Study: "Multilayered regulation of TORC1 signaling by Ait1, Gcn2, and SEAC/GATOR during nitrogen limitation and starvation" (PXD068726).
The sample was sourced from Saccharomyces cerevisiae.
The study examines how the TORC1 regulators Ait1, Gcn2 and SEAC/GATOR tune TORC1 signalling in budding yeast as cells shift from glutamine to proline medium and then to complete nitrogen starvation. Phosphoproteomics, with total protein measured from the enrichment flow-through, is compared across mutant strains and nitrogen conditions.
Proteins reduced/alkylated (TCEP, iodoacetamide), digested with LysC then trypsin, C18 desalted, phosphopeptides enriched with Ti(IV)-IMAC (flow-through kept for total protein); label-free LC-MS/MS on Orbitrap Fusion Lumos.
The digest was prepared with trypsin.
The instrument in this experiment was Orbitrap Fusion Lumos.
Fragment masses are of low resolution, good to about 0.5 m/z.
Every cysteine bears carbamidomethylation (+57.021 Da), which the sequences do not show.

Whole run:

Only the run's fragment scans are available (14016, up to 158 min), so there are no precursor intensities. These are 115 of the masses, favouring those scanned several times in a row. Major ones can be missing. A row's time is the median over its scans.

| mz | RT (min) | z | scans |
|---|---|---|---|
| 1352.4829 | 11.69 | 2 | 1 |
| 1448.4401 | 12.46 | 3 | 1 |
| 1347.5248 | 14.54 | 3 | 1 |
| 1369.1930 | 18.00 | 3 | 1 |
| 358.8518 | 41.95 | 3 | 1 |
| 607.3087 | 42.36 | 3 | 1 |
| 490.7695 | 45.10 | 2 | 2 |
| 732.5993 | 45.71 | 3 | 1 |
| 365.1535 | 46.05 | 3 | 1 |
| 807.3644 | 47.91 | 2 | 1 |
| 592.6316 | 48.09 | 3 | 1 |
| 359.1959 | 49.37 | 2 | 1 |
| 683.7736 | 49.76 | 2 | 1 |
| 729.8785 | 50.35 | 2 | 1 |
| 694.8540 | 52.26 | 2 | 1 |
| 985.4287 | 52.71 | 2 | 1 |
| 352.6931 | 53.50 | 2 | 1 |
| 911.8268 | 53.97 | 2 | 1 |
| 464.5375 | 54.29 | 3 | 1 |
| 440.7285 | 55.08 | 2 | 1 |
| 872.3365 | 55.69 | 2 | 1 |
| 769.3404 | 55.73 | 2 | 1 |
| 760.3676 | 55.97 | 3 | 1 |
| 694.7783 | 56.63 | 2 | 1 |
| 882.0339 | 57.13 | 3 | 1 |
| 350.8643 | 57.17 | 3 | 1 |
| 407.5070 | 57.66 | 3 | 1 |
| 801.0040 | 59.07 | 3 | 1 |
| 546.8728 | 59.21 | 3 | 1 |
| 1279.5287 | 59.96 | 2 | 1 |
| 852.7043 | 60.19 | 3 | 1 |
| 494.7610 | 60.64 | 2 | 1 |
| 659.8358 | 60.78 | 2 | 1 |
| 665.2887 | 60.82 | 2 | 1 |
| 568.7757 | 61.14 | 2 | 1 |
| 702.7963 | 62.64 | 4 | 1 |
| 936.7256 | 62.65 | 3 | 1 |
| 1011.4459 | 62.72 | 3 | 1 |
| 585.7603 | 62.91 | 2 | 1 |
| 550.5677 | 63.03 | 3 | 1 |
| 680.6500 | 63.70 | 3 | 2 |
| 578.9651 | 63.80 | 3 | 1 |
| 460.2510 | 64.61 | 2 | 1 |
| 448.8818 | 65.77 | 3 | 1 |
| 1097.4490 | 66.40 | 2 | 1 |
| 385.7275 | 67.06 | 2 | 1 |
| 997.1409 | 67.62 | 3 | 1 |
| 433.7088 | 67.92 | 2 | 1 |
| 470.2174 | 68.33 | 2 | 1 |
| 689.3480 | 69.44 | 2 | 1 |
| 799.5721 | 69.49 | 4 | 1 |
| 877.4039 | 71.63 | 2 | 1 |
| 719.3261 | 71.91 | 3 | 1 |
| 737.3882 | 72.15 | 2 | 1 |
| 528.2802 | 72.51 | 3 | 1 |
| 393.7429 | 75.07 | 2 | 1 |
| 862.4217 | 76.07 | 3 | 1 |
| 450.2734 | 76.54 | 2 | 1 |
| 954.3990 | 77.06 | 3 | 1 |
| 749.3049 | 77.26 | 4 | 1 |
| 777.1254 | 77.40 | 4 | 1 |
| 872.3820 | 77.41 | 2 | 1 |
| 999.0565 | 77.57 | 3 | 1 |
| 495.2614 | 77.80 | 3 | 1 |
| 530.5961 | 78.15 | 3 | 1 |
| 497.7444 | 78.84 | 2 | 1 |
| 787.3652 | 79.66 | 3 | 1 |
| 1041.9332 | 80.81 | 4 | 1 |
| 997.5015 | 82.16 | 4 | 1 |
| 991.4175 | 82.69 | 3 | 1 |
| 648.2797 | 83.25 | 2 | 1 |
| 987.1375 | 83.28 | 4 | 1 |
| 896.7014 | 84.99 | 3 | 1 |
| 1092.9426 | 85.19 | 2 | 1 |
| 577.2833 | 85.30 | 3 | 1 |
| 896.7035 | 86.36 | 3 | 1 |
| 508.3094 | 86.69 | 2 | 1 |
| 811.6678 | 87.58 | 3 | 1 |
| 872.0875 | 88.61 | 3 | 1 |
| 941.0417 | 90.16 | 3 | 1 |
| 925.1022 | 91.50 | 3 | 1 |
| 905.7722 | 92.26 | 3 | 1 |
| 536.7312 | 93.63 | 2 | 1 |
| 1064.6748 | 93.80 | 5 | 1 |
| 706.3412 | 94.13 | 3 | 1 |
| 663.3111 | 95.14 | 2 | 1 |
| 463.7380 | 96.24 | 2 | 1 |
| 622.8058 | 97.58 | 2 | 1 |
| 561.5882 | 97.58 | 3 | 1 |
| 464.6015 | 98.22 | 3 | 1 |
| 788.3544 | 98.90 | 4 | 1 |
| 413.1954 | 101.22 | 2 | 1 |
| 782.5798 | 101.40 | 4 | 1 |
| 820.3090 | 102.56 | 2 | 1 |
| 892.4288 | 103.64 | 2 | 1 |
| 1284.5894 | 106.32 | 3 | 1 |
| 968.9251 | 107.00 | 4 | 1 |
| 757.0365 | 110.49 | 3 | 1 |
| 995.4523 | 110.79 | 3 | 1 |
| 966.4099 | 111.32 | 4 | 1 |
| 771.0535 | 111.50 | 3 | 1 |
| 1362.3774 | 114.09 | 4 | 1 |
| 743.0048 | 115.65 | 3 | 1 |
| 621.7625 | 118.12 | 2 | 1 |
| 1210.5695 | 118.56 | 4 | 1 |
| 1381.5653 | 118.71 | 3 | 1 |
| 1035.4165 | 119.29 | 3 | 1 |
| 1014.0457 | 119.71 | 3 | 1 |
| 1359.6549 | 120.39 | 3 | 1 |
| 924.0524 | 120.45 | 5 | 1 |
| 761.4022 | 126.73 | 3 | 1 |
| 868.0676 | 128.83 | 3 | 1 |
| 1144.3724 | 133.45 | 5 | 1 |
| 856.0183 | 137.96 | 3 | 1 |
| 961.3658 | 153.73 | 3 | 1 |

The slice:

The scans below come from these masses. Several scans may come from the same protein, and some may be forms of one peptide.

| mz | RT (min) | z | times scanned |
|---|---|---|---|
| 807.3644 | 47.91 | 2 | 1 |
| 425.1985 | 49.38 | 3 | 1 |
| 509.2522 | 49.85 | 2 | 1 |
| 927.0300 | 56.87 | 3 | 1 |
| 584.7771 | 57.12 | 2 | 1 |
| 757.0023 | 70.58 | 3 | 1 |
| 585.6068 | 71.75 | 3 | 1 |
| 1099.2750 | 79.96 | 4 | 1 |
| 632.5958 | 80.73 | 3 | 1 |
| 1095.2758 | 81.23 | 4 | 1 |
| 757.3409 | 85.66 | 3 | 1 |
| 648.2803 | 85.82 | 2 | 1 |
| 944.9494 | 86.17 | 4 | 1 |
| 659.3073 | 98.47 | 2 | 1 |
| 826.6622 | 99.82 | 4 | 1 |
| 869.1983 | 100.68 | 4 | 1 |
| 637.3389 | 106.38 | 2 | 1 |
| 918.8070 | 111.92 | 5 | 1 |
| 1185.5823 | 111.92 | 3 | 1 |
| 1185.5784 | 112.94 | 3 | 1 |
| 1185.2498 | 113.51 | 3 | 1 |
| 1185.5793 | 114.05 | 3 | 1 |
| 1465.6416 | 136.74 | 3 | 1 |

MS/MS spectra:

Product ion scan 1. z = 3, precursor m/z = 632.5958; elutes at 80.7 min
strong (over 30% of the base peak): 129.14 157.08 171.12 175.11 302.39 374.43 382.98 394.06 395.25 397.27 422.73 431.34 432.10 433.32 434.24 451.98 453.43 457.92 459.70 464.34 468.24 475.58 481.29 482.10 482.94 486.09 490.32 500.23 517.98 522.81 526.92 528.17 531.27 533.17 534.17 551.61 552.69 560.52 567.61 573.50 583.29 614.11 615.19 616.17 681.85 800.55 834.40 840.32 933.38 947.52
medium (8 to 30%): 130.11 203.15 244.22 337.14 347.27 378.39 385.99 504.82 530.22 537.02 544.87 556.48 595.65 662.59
ID: T[+79.9663]PDSDHDDVGDEVSSIK
Confidence in the match: leaning, 80%
Runners-up: TPDS[+79.9663]DHDDVGDEVSSIK (doubtful, 20%)
Same sequence; the site is what is uncertain.
Source protein: 1-phosphatidylinositol 3-phosphate 5-kinase FAB1 (FAB1, P34756)
Identified fragments (top candidate): y(1)-H2O 129.14, y(3) 347.27, b(3) 394.06, y(4) 434.24, b(8)++ 482.10, y(5) 533.17, b(10)++ 560.52, y(6) 662.59, y(8) 834.40, y(9) 933.38

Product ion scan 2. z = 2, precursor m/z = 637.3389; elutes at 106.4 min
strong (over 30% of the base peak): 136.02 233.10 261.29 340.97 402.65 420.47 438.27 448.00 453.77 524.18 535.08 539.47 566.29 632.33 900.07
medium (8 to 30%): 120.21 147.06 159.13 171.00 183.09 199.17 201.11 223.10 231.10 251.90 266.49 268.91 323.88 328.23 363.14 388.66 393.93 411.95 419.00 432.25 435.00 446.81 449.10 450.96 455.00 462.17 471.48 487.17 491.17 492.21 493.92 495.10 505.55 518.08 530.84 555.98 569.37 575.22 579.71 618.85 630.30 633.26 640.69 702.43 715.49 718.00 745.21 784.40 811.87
ID: LFIST[+79.9663]PPPPPK
Confidence in the match: fairly confident, 85%
Runners-up: LFIS[+79.9663]TPPPPPK (doubtful, 10%)
Same sequence; the site is what is uncertain.
Source protein: 1-phosphatidylinositol 3-phosphate 5-kinase FAB1 (FAB1, P34756)
Identified fragments (top candidate): y(1) 147.06, a(2) 233.10, y(3) 340.97, y(4) 438.27, y(5) 535.08, y(6) 632.33, y(6) M+1 633.26, y(8) 900.07

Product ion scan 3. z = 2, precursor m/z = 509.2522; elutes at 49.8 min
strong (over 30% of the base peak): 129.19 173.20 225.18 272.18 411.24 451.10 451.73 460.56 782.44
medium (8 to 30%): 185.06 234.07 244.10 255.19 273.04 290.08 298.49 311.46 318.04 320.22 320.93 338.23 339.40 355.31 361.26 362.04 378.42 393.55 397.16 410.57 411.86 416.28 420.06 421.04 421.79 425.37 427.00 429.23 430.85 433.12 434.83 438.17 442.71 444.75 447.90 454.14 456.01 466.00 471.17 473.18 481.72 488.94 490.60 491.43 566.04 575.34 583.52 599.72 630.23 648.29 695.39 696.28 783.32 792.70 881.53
ID: HSIQVT[+79.9663]PR
Confidence in the match: fairly confident, 95%
Source protein: Filament protein FIN1 (FIN1, Q03898)
Identified fragments: b(2) 225.18, y(2)-NH3 255.19, y(2) 272.18, b(3)-H2O 320.22, b(3) 338.23, y(3)-H3PO4 355.31, y(4)-H3PO4 454.14, precursor-H3PO4++ 460.56, b(6)-H3PO4 648.29, y(6)-H3PO4 695.39, y(7)-H3PO4 782.44

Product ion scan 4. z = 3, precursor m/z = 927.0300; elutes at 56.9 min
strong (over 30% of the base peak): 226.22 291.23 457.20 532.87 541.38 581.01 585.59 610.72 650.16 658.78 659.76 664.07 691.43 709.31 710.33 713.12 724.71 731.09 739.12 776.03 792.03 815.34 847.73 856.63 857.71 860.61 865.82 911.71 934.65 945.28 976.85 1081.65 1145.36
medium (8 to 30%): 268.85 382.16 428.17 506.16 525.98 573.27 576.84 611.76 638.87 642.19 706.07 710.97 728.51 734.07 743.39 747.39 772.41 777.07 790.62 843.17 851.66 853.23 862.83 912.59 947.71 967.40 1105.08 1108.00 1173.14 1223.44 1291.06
ID: EVHS[+79.9663]SSDEESDDDDAPQEEGLHSGK
Confidence in the match: tentative, 40%
Runners-up: EVHSS[+79.9663]SDEESDDDDAPQEEGLHSGK (doubtful, 25%); EVHSSS[+79.9663]DEESDDDDAPQEEGLHSGK (doubtful, 15%); EVHSSSDEES[+79.9663]DDDDAPQEEGLHSGK (doubtful, 5%)
Same sequence; the site is what is uncertain.
Source protein: U3 small nucleolar RNA-associated protein 16 (BUD21, Q08492)
Identified fragments (top candidate): y(3) 291.23, y(4) 428.17, y(5) 541.38, y(11)++ 576.84, y(8) 856.63, y(10) 1081.65

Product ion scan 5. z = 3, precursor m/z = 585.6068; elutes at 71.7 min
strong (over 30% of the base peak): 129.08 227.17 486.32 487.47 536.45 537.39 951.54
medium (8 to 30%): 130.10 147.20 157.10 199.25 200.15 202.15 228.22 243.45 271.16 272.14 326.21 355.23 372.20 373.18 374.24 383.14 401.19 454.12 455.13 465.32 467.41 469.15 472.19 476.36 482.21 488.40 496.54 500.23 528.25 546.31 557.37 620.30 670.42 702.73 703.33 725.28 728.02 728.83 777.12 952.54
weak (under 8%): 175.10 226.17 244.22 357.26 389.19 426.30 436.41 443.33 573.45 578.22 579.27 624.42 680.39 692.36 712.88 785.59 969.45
ID: SNGANRDSS[+79.9663]DLAPTLR with an M+1 precursor
Confidence in the match: leaning, 65%
Runners-up: SNGANRDS[+79.9663]SDLAPTLR with an M+1 precursor (doubtful, 35%)
Same sequence; the site is what is uncertain.
Source protein: Cell division control protein 24 (CDC24, P11433)
Identified fragments (top candidate): y(1)-H2O 157.10, y(1) 175.10, b(2) 202.15, y(2)-NH3 271.16, y(3)-NH3 372.20, y(3) 389.19, b(5)-H2O 426.30, b(9)-H3PO4++ 436.41, y(4) 486.32, y(5) 557.37, y(6) 670.42, y(12)++ 712.88, y(14)-H3PO4++ 728.02, y(14)++ 777.12, y(7) 785.59, b(9) 969.45

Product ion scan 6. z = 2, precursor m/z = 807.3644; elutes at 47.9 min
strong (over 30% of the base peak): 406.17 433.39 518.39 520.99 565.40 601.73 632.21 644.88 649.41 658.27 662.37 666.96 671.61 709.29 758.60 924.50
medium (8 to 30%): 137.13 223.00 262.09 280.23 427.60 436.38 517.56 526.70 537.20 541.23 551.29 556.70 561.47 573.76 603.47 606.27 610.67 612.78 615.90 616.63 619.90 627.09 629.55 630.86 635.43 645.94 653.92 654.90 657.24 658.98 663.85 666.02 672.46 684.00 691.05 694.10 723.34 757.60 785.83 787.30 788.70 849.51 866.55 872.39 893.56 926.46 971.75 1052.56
ID: IAS[+79.9663]PIQHEHDSGSR
Confidence in the match: confident, 99%
Source protein: Trehalose synthase complex regulatory subunit TSL1 (TSL1, P38427)
Identified fragments: y(2) 262.09, y(4) 406.17, y(5) 520.99, y(9)++ 526.70, y(11)++ 632.21, y(6) 658.27, b(13)-H3PO4++ 671.61, precursor-H3PO4++ 758.60, y(7) 787.30, y(8) 924.50, y(9) 1052.56

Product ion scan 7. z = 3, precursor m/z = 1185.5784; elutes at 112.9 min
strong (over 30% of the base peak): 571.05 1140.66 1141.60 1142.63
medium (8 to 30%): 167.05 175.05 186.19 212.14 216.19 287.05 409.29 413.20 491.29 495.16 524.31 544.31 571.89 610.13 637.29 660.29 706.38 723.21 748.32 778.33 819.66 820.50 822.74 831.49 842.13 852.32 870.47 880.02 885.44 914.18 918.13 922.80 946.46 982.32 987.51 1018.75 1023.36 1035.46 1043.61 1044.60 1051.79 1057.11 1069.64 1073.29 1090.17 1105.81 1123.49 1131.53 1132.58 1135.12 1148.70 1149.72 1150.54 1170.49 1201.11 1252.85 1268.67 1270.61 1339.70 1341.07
ID: NSQIS[+79.9663]PPNSQIPINSQTLSQAQPPAQSQTQQR with an M+1 precursor
Confidence in the match: tentative, 50%
Runners-up: NSQISPPNSQIPIN[+0.9840]S[+79.9663]QTLSQAQPPAQSQTQQR (doubtful, 10%); NS[+79.9663]QISPPNSQIPINSQTLSQAQPPAQSQTQQR with an M+1 precursor (doubtful, 10%); NSQISPPNSQIPINS[+79.9663]QTLSQ[+0.9840]AQPPAQSQTQQR (doubtful, 10%)
Source protein: RNA-binding protein PIN4 (PIN4, P34217)
Identified fragments (top candidate): y(1) 175.05, y(3)++ 216.19, y(10)++ 571.05, b(5) 610.13, y(5) 660.29, b(7)-H3PO4 706.38, y(16)++ 885.44, y(8) 946.46, b(9)-H2O 987.51, y(9) 1043.61, y(9) M+1 1044.60, y(10) 1140.66, y(10) M+1 1141.60, y(11) 1268.67, y(12) 1339.70

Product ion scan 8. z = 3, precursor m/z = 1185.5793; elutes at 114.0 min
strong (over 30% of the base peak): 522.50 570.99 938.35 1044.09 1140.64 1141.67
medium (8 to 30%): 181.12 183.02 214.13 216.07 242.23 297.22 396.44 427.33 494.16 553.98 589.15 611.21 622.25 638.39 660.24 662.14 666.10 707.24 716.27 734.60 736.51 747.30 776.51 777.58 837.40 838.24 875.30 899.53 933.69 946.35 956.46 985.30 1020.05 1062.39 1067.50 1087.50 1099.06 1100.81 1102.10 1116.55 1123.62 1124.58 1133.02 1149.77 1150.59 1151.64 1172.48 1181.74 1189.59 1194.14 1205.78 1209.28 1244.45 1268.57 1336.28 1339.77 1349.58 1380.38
ID: N[+0.9840]S[+79.9663]QISPPNSQIPINSQTLSQAQPPAQSQTQQR
Confidence in the match: tentative, 60%
Runners-up: NS[+79.9663]Q[+0.9840]ISPPNSQIPINSQTLSQAQPPAQSQTQQR (doubtful, 15%); NS[+79.9663]QISPPN[+0.9840]SQIPINSQTLSQAQPPAQSQTQQR (doubtful, 5%)
Source protein: RNA-binding protein PIN4 (PIN4, P34217), if the peptide is right
Identified fragments (top candidate): y(3)++ 216.07, y(9)++ 522.50, y(10)++ 570.99, b(5) 611.21, y(5) 660.24, b(7)-H3PO4 707.24, y(6) 747.30, y(7) 875.30, y(8) 946.35, b(19)++ 1044.09, y(10) 1140.64, y(10) M+1 1141.67, y(11) 1268.57, y(12) 1339.77

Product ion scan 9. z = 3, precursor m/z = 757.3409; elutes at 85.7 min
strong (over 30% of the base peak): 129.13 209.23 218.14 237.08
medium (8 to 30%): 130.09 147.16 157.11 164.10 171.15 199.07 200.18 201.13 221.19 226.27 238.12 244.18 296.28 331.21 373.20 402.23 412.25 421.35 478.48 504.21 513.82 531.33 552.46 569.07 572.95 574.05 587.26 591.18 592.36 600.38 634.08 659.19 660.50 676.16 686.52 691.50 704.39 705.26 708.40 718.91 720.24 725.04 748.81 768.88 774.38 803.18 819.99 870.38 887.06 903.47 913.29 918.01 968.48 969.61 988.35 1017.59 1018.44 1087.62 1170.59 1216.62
ID: HVTFDKLDES[+79.9663]DENEEALAK
Confidence in the match: confident, 98%
Source protein: U3 small nucleolar RNA-associated protein 16 (BUD21, Q08492)
Identified fragments: y(1)-H2O 129.13, y(1) 147.16, a(2) 209.23, y(2) 218.14, b(2) 237.08, y(3) 331.21, y(4) 402.23, b(7)++ 421.35, y(5) 531.33, b(5) 600.38, y(6) 660.50, precursor-H3PO4+++ 725.04, b(12)++ 748.81, y(7) 774.38, b(14)++ 870.38, y(8) 903.47, y(16)-H3PO4++ 918.01, y(17)-H3PO4++ 968.48, y(17)++ 1017.59, y(9) 1018.44

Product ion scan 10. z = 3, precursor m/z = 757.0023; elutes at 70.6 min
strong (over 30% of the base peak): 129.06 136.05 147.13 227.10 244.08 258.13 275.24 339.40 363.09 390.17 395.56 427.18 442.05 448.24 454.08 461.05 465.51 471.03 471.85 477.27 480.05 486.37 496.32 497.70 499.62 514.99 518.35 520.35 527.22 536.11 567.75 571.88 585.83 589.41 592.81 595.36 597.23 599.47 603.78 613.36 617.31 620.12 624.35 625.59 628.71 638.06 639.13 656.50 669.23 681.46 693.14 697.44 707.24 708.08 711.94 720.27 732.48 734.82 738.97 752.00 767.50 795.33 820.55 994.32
ID: RSNS[+79.9663]SVTNNFSNQYAQDQK with an M+1 precursor
Confidence in the match: doubtful, 35%
Runners-up: RSNSS[+79.9663]VTNNFSNQYAQDQK with an M+1 precursor (doubtful, 25%); RS[+79.9663]NSSVTNNFSNQYAQDQK with an M+1 precursor (doubtful, 15%); RSNSSVT[+79.9663]NNFSNQYAQDQK with an M+1 precursor (doubtful, 10%)
Same sequence; the site is what is uncertain.
Source protein: Suppressor protein MPT5 (MPT5, P39016)
Identified fragments (top candidate): a(1) or y(1)-H2O 129.06, imm Y 136.05, y(1) 147.13, b(2) 244.08, y(2) 275.24, y(3) 390.17, y(4) 518.35, y(5) 589.41, b(6)-H3PO4 613.36, b(11)++ 638.06, y(8) 994.32

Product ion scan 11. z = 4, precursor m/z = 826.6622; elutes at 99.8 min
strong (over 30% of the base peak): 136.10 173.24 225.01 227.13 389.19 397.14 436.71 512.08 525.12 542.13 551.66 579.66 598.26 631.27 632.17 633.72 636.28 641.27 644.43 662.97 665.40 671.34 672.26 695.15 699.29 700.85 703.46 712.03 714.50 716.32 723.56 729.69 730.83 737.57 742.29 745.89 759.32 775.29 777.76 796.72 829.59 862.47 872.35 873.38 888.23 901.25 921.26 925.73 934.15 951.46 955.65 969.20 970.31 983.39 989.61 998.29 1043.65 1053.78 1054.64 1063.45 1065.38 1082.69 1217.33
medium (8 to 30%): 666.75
ID: SLSHSGLDDGLEQGLNRS[+79.9663]LSGLDLQNQNKK
Confidence in the match: tentative, 45%
Runners-up: SLSHSGLDDGLEQGLNRSLS[+79.9663]GLDLQNQNKK (tentative, 45%)
Same sequence; the site is what is uncertain.
Source protein: RNA-binding protein PIN4 (PIN4, P34217)
Identified fragments (top candidate): y(3) 389.19, b(5) 512.08, y(5) 631.27, y(6) 759.32, y(7) 872.35, y(17)++ 983.39

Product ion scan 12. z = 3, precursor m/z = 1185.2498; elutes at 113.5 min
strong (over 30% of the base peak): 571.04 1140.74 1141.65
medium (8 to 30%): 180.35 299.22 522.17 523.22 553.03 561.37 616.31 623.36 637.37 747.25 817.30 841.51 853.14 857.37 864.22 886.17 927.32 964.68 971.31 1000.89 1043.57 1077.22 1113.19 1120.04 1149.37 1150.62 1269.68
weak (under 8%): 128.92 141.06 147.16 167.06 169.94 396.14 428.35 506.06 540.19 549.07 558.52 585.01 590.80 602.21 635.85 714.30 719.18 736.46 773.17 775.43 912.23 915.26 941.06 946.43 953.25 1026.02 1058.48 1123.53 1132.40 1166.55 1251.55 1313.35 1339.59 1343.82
ID: NS[+79.9663]QISPPNSQIPINSQTLSQAQPPAQSQTQQR
Confidence in the match: doubtful, 35%
Runners-up: NSQIS[+79.9663]PPNSQIPINSQTLSQAQPPAQSQTQQR (doubtful, 15%)
Same sequence; the site is what is uncertain.
Source protein: RNA-binding protein PIN4 (PIN4, P34217), if the peptide is right
Identified fragments (top candidate): y(9)++ 522.17, y(10)++ 571.04, y(6) 747.25, y(7)-H2O 857.37, y(8) 946.43, b(18)++ 1000.89, y(9) 1043.57, y(10)-NH3 1123.53, y(10) 1140.74, y(10) M+1 1141.65, y(11)-NH3 1251.55, y(12) 1339.59, b(12) 1343.82

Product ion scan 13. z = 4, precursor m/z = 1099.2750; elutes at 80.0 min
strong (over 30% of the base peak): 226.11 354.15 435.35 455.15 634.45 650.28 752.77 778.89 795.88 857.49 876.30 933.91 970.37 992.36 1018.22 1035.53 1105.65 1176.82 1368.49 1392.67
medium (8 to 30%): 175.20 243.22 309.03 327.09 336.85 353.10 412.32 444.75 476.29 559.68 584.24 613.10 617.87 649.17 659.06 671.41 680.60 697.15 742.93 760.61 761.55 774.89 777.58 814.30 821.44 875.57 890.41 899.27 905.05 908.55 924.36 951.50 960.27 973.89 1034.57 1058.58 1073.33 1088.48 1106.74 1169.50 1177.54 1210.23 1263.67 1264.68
ID: M[+15.9949]NIHHSSQYNSADQPQQPQPQTQQNVQSAAQQQQSFLR
Confidence in the match: fairly confident, 90%
Source protein: RNA-binding protein PIN4 (PIN4, P34217)
Identified fragments: y(1) 175.20, b(7)++ 412.32, y(3) 435.35, b(8)++ 476.29, y(5) 650.28, y(6)-NH3 761.55, b(8) 951.50, b(17)++ 992.36, y(8) 1034.57, y(9) 1105.65, y(9) M+1 1106.74, y(10) 1176.82, y(11) 1263.67

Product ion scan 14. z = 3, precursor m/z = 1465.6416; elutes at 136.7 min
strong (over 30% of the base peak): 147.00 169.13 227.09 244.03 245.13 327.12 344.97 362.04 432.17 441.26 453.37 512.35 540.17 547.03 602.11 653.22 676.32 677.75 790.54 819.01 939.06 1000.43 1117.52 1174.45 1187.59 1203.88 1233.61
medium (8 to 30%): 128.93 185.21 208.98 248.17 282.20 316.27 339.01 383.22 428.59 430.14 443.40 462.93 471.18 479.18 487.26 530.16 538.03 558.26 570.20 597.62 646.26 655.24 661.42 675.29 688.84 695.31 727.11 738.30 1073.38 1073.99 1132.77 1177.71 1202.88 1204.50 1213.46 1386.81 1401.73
ID: DQTTSYEPVDEVPEFIDDADS[+79.9663]VNEEEQTVDKNEDAITK
Confidence in the match: tentative, 60%
Runners-up: DQTTSYEPVDEVPEFIDDADSVNEEEQT[+79.9663]VDKNEDAITK (doubtful, 10%); DQTTS[+79.9663]YEPVDEVPEFIDDADSVNEEEQTVDKNEDAITK (doubtful, 10%)
Same sequence; the site is what is uncertain.
Source protein: Vacuolar protein sorting-associated protein VTA1 (VTA1, Q06263), if the peptide is right
Identified fragments (top candidate): y(1)-H2O 128.93, y(1) 147.00, b(2) 244.03, y(2) 248.17, b(3) 344.97, y(4) 432.17, y(5)-NH3 530.16, y(6) 676.32, y(19)-H3PO4++ 1073.38, y(11) 1233.61

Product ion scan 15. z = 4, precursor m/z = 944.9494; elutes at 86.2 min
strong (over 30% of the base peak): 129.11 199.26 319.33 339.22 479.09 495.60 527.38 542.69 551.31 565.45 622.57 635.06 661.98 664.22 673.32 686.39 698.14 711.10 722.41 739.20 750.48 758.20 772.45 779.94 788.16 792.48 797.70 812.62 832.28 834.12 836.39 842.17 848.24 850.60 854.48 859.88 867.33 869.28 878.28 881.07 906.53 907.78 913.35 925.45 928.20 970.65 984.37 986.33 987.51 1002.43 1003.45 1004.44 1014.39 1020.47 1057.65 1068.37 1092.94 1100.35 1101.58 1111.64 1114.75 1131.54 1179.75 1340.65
ID: ILDHANLQSHLQQQGQMTSAHPLQPNS[+79.9663]TGGSMNR
Confidence in the match: tentative, 50%
Runners-up: ILDHANLQSHLQQQGQMTSAHPLQPNSTGGS[+79.9663]MNR (doubtful, 20%); ILDHANLQSHLQQQGQMTSAHPLQPNST[+79.9663]GGSMNR (doubtful, 15%)
Same sequence; the site is what is uncertain.
Source protein: RNA-binding protein PIN4 (PIN4, P34217)
Identified fragments (top candidate): a(2) 199.26, b(10)++ 565.45, y(7) 722.41, b(16)++ 906.53, y(10)-H3PO4 1002.43, y(9) 1003.45, y(9) M+1 1004.44, y(10) 1100.35, y(13)-H3PO4 1340.65

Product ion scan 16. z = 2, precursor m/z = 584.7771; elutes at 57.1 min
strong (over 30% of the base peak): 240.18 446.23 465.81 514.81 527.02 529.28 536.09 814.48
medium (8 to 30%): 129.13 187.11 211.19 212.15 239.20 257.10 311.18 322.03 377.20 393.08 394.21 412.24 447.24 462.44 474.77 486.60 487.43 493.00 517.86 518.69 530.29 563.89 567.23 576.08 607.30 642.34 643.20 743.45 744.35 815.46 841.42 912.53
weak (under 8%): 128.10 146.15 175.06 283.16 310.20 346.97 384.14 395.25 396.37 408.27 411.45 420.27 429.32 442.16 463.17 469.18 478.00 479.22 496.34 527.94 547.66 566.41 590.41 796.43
ID: QQATLT[+79.9663]PSSR
Confidence in the match: confident, 99%
Source protein: RNA-binding protein PIN4 (PIN4, P34217)
Identified fragments: y(1) 175.06, b(2)-H2O 239.20, b(2)-NH3 240.18, b(2) 257.10, b(3)-H2O 310.20, b(3)-NH3 311.18, b(4)-NH3 412.24, y(4) 446.23, y(4) M+1 447.24, y(5)-H3PO4 529.28, y(5)-H3PO4 M+1 530.29, precursor-H3PO4++ 536.09, precursor-H2O++ 576.08, y(6)-H3PO4 642.34, y(6)-H3PO4 M+1 643.20, y(7)-H3PO4 743.45, y(8)-H3PO4 814.48, y(8)-H3PO4 M+1 815.46, y(7) 841.42, y(8) 912.53

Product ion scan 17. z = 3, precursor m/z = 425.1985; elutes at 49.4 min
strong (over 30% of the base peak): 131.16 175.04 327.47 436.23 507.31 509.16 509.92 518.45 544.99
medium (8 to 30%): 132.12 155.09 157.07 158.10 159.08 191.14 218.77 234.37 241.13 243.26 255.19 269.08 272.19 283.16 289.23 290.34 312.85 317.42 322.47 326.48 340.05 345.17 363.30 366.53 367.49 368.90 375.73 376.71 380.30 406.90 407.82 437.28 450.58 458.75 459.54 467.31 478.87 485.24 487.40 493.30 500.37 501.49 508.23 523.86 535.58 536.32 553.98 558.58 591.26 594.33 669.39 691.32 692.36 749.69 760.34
ID: SATRS[+79.9663]PSAFNR
Confidence in the match: leaning, 80%
Runners-up: SAT[+79.9663]RSPSAFNR (doubtful, 15%)
Same sequence; the site is what is uncertain.
Source protein: Trehalose synthase complex regulatory subunit TSL1 (TSL1, P38427)
Identified fragments (top candidate): a(2) 131.16, y(1)-H2O 157.07, b(2) 159.08, y(1) 175.04, b(5)-H3PO4++ 243.26, y(2)-NH3 272.19, y(2) 289.23, y(3) 436.23, y(3) M+1 437.28, b(5)-H3PO4 485.24, b(9)++ 493.30, y(4) 507.31, y(4) M+1 508.23, y(10)-H3PO4++ 544.99, y(5) 594.33, y(6) 691.32, y(6) M+1 692.36, y(7)-H3PO4 760.34

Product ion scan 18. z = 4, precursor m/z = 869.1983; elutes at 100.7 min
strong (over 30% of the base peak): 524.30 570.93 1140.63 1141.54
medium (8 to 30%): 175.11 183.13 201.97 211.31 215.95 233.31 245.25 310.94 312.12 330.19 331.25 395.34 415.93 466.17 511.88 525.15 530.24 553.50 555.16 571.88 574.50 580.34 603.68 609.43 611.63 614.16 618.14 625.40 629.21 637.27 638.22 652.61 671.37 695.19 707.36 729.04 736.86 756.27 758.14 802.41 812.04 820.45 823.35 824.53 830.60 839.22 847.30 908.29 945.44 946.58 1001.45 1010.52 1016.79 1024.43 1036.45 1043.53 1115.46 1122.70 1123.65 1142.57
ID: NSQISPPNSQIPINSQTLSQAQPPAQSQTQQR
Confidence in the match: fairly confident, 90%
Source protein: RNA-binding protein PIN4 (PIN4, P34217)
Identified fragments: y(1) 175.11, b(2) 201.97, b(3) 330.19, b(5) 530.24, y(10)++ 570.93, b(6)-H2O 609.43, b(7)-NH3 707.36, b(8)-H2O 820.45, y(8) 946.58, y(9) 1043.53, y(10) 1140.63, y(10) M+1 1141.54

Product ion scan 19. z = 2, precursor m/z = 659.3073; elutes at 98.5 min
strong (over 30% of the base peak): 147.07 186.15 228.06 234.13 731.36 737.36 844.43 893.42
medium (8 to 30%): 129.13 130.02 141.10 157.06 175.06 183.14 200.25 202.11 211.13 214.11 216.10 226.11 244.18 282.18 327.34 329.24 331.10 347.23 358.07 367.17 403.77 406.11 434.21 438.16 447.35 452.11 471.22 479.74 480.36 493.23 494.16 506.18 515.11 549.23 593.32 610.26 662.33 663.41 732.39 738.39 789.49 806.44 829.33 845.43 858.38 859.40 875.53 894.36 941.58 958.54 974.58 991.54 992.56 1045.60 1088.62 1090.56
ID: SSSNLS[+79.9663]LDSLSK
Confidence in the match: confident, 98%
Source protein: RNA-binding protein PIN4 (PIN4, P34217)
Identified fragments: y(1)-H2O 129.13, y(1) or a(2) 147.07, b(2)-H2O 157.06, b(2) 175.06, y(2)-H2O 216.10, y(2) 234.13, y(3) 347.23, b(4)-H2O 358.07, y(4) 434.21, b(5)-H2O 471.22, y(5) 549.23, precursor-H3PO4++ 610.26, y(6) 662.33, y(6) M+1 663.41, y(7)-H3PO4 731.36, y(7)-H3PO4 M+1 732.39, y(7) 829.33, y(8)-H3PO4 844.43, y(8)-H3PO4 M+1 845.43, y(9)-H3PO4 958.54, y(10)-H3PO4 1045.60

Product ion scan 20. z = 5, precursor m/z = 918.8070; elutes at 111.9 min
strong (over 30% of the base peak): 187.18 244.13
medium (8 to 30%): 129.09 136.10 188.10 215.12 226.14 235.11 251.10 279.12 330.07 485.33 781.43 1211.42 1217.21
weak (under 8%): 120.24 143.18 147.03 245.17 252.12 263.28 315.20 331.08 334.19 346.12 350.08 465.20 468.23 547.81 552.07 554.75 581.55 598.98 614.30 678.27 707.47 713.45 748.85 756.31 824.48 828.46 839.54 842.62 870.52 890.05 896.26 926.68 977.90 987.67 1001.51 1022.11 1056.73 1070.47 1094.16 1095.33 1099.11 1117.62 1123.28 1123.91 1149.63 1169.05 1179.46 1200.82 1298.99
ID: TLDYADFADDS[+79.9663]EEIKDEDVDHQTSDLENNNNDKVEGLAPK with an M+1 precursor
Confidence in the match: doubtful, 25%
Runners-up: TLDYADFADDSEEIKDEDVDHQTS[+79.9663]DLENNNNDKVEGLAPK with an M+1 precursor (doubtful, 25%); TLDY[+79.9663]ADFADDSEEIKDEDVDHQTSDLENNNNDKVEGLAPK with an M+1 precursor (doubtful, 20%); TLDYADFADDSEEIKDEDVDHQT[+79.9663]SDLENNNNDKVEGLAPK with an M+1 precursor (doubtful, 15%)
Same sequence; the site is what is uncertain.
Source protein: Vacuolar protein sorting-associated protein VTA1 (VTA1, Q06263)
Identified fragments (top candidate): y(1)-H2O 129.09, imm Y 136.10, y(1) 147.03, a(2) 187.18, b(2) 215.12, y(2)-H2O 226.14, y(2) 244.13, y(3) 315.20, b(3) 330.07, a(4) 465.20, y(5)-NH3 468.23, y(5) 485.33, y(6) 614.30, y(7) 713.45, y(8)-NH3 824.48, y(10) 1070.47

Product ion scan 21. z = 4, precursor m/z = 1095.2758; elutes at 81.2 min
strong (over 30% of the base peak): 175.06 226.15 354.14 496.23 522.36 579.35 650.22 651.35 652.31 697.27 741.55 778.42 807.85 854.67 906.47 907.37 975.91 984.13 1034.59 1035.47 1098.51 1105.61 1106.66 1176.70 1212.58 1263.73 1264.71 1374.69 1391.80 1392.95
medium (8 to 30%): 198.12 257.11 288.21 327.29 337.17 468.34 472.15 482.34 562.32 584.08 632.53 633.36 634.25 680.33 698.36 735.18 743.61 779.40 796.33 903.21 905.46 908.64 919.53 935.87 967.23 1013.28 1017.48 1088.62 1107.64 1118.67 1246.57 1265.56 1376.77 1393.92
Against scan 13, the neutral mass is about 16.00 Da lighter. Shared peaks include scan 13's y(1), y(8), y(9), y(10) and y(11). Moved by the same mass, divided by the ion's charge: that scan's b(17)++ to 984.13.
ID: MNIHHSSQYNSADQPQQPQPQTQQNVQSAAQQQQSFLR
Confidence in the match: confident, 99%
Source protein: RNA-binding protein PIN4 (PIN4, P34217)
Identified fragments: y(1) 175.06, y(2) 288.21, b(8)++ or a(4) 468.34, b(4) 496.23, y(4) 522.36, y(11)++ 632.53, b(11)++ or y(5) 650.22, b(13)++ 743.61, y(6) 778.42, y(6) M+1 779.40, y(7) 906.47, y(7) M+1 907.37, b(17)++ 984.13, y(8)-NH3 1017.48, y(8) 1034.59, y(8) M+1 1035.47, y(9)-NH3 1088.62, b(9) 1098.51, y(9) 1105.61, y(9) M+1 1106.66, y(10) 1176.70, b(10) 1212.58, y(11)-NH3 1246.57, y(11) 1263.73, y(11) M+1 1264.71, y(12) 1391.80, y(12) M+1 1392.95

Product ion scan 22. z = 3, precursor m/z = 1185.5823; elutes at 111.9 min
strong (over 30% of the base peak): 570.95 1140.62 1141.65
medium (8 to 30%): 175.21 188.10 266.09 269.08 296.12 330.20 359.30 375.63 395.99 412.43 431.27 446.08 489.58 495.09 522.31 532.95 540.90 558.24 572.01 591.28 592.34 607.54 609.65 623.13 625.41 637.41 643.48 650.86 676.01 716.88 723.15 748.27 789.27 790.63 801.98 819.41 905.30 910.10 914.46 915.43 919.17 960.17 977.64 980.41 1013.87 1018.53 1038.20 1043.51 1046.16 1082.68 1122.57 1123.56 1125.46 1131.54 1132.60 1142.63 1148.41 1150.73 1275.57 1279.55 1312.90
ID: NSQIS[+79.9663]PPNSQIPINSQTLSQAQPPAQSQTQQR with an M+1 precursor
Confidence in the match: tentative, 60%
Source protein: RNA-binding protein PIN4 (PIN4, P34217), if the peptide is right
Identified fragments: y(1) 175.21, b(3) 330.20, y(3) 431.27, y(9)++ 522.31, y(10)++ 570.95, y(9) 1043.51, y(10)-H2O 1122.57, y(10)-NH3 1123.56, y(10) 1140.62, y(23)++ 1275.57

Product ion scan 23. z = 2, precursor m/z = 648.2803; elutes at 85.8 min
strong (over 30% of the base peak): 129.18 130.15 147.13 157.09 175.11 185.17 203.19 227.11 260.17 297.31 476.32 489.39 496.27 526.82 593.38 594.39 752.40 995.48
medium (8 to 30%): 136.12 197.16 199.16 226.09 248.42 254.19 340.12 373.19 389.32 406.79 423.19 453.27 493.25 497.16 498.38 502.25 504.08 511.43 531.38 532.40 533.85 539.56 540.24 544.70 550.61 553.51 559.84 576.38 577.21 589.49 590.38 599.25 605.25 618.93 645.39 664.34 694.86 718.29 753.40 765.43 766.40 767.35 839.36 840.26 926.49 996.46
ID: TTS[+79.9663]SSFESEIK
Confidence in the match: leaning, 75%
Runners-up: TTSS[+79.9663]SFESEIK (doubtful, 20%)
Same sequence; the site is what is uncertain.
Source protein: Cell division control protein 24 (CDC24, P11433)
Identified fragments (top candidate): y(1)-H2O 129.18, y(1) 147.13, a(2) 175.11, b(2)-H2O 185.17, b(2) 203.19, y(2) 260.17, y(3) 389.32, y(4) 476.32, precursor-H3PO4++ 599.25, y(5) 605.25, y(6) 752.40, y(6) M+1 753.40, y(7) 839.36, y(8) 926.49, y(9)-H3PO4 995.48, y(9)-H3PO4 M+1 996.46

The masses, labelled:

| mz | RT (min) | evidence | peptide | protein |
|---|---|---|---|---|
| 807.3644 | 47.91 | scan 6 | IAS[+79.9663]PIQHEHDSGSR | TSL1 |
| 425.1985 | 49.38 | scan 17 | SATRS[+79.9663]PSAFNR (site uncertain) | TSL1 |
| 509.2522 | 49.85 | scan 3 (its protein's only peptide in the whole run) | HSIQVT[+79.9663]PR | FIN1 (rests on one peptide) |
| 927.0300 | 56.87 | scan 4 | EVHS[+79.9663]SSDEESDDDDAPQEEGLHSGK (site uncertain) | BUD21 |
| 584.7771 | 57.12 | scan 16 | QQATLT[+79.9663]PSSR | PIN4 |
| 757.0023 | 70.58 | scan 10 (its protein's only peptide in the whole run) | RSNS[+79.9663]SVTNNFSNQYAQDQK with an M+1 precursor (site uncertain) | MPT5 (rests on one peptide) |
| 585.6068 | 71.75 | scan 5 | SNGANRDSS[+79.9663]DLAPTLR with an M+1 precursor (site uncertain) | CDC24 |
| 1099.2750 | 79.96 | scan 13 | M[+15.9949]NIHHSSQYNSADQPQQPQPQTQQNVQSAAQQQQSFLR | PIN4 |
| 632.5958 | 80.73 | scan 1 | T[+79.9663]PDSDHDDVGDEVSSIK (site uncertain) | FAB1 |
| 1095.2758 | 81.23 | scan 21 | MNIHHSSQYNSADQPQQPQPQTQQNVQSAAQQQQSFLR | PIN4 |
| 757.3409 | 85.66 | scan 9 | HVTFDKLDES[+79.9663]DENEEALAK | BUD21 |
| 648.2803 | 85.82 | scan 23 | TTS[+79.9663]SSFESEIK (site uncertain) | CDC24 |
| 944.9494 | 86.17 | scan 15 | ILDHANLQSHLQQQGQMTSAHPLQPNS[+79.9663]TGGSMNR (site uncertain) | PIN4 |
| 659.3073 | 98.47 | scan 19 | SSSNLS[+79.9663]LDSLSK | PIN4 |
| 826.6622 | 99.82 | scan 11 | SLSHSGLDDGLEQGLNRS[+79.9663]LSGLDLQNQNKK (site uncertain) | PIN4 |
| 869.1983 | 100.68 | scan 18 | NSQISPPNSQIPINSQTLSQAQPPAQSQTQQR | PIN4 |
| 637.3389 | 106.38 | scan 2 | LFIST[+79.9663]PPPPPK (site uncertain) | FAB1 |
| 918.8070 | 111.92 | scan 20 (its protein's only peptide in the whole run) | TLDYADFADDS[+79.9663]EEIKDEDVDHQTSDLENNNNDKVEGLAPK with an M+1 precursor (site uncertain) | VTA1 (rests on one peptide) |
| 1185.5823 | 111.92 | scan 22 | NSQIS[+79.9663]PPNSQIPINSQTLSQAQPPAQSQTQQR with an M+1 precursor (uncertain) | PIN4, if the peptide is right |
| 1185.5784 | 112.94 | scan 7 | NSQIS[+79.9663]PPNSQIPINSQTLSQAQPPAQSQTQQR with an M+1 precursor (modification uncertain) | PIN4 |
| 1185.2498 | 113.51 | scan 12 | NS[+79.9663]QISPPNSQIPINSQTLSQAQPPAQSQTQQR (only a guess) | PIN4, if the peptide is right |
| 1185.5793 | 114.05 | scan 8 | N[+0.9840]S[+79.9663]QISPPNSQIPINSQTLSQAQPPAQSQTQQR (uncertain) | PIN4, if the peptide is right |
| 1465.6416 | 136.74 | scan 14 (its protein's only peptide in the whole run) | DQTTSYEPVDEVPEFIDDADS[+79.9663]VNEEEQTVDKNEDAITK (uncertain) | VTA1, if the peptide is right (rests on one peptide) |

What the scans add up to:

- Scans 1 and 2: 2 peptides of 1-phosphatidylinositol 3-phosphate 5-kinase FAB1 (FAB1, P34756). These scans cover residues 183-199 and 388-398 of its 2278 residues.
- Scans 4 and 9: 2 peptides of U3 small nucleolar RNA-associated protein 16 (BUD21, Q08492). These scans cover residues 36-60 and 135-153 of its 214 residues.
- Scans 5 and 23: 2 peptides of Cell division control protein 24 (CDC24, P11433). These scans cover residues 93-108 and 737-747 of its 854 residues.
- Scans 6 and 17: 2 peptides of Trehalose synthase complex regulatory subunit TSL1 (TSL1, P38427). These scans cover residues 73-83 and 145-158 of its 1098 residues.
- Scans 7, 11, 13, 15, 16, 18, 19 and 21: 6 peptides of RNA-binding protein PIN4 (PIN4, P34217). These scans cover residues 189-200, 363-396, 469-516, 537-568 and 636-665 of its 668 residues. Scans 8, 12 and 22 may belong here too.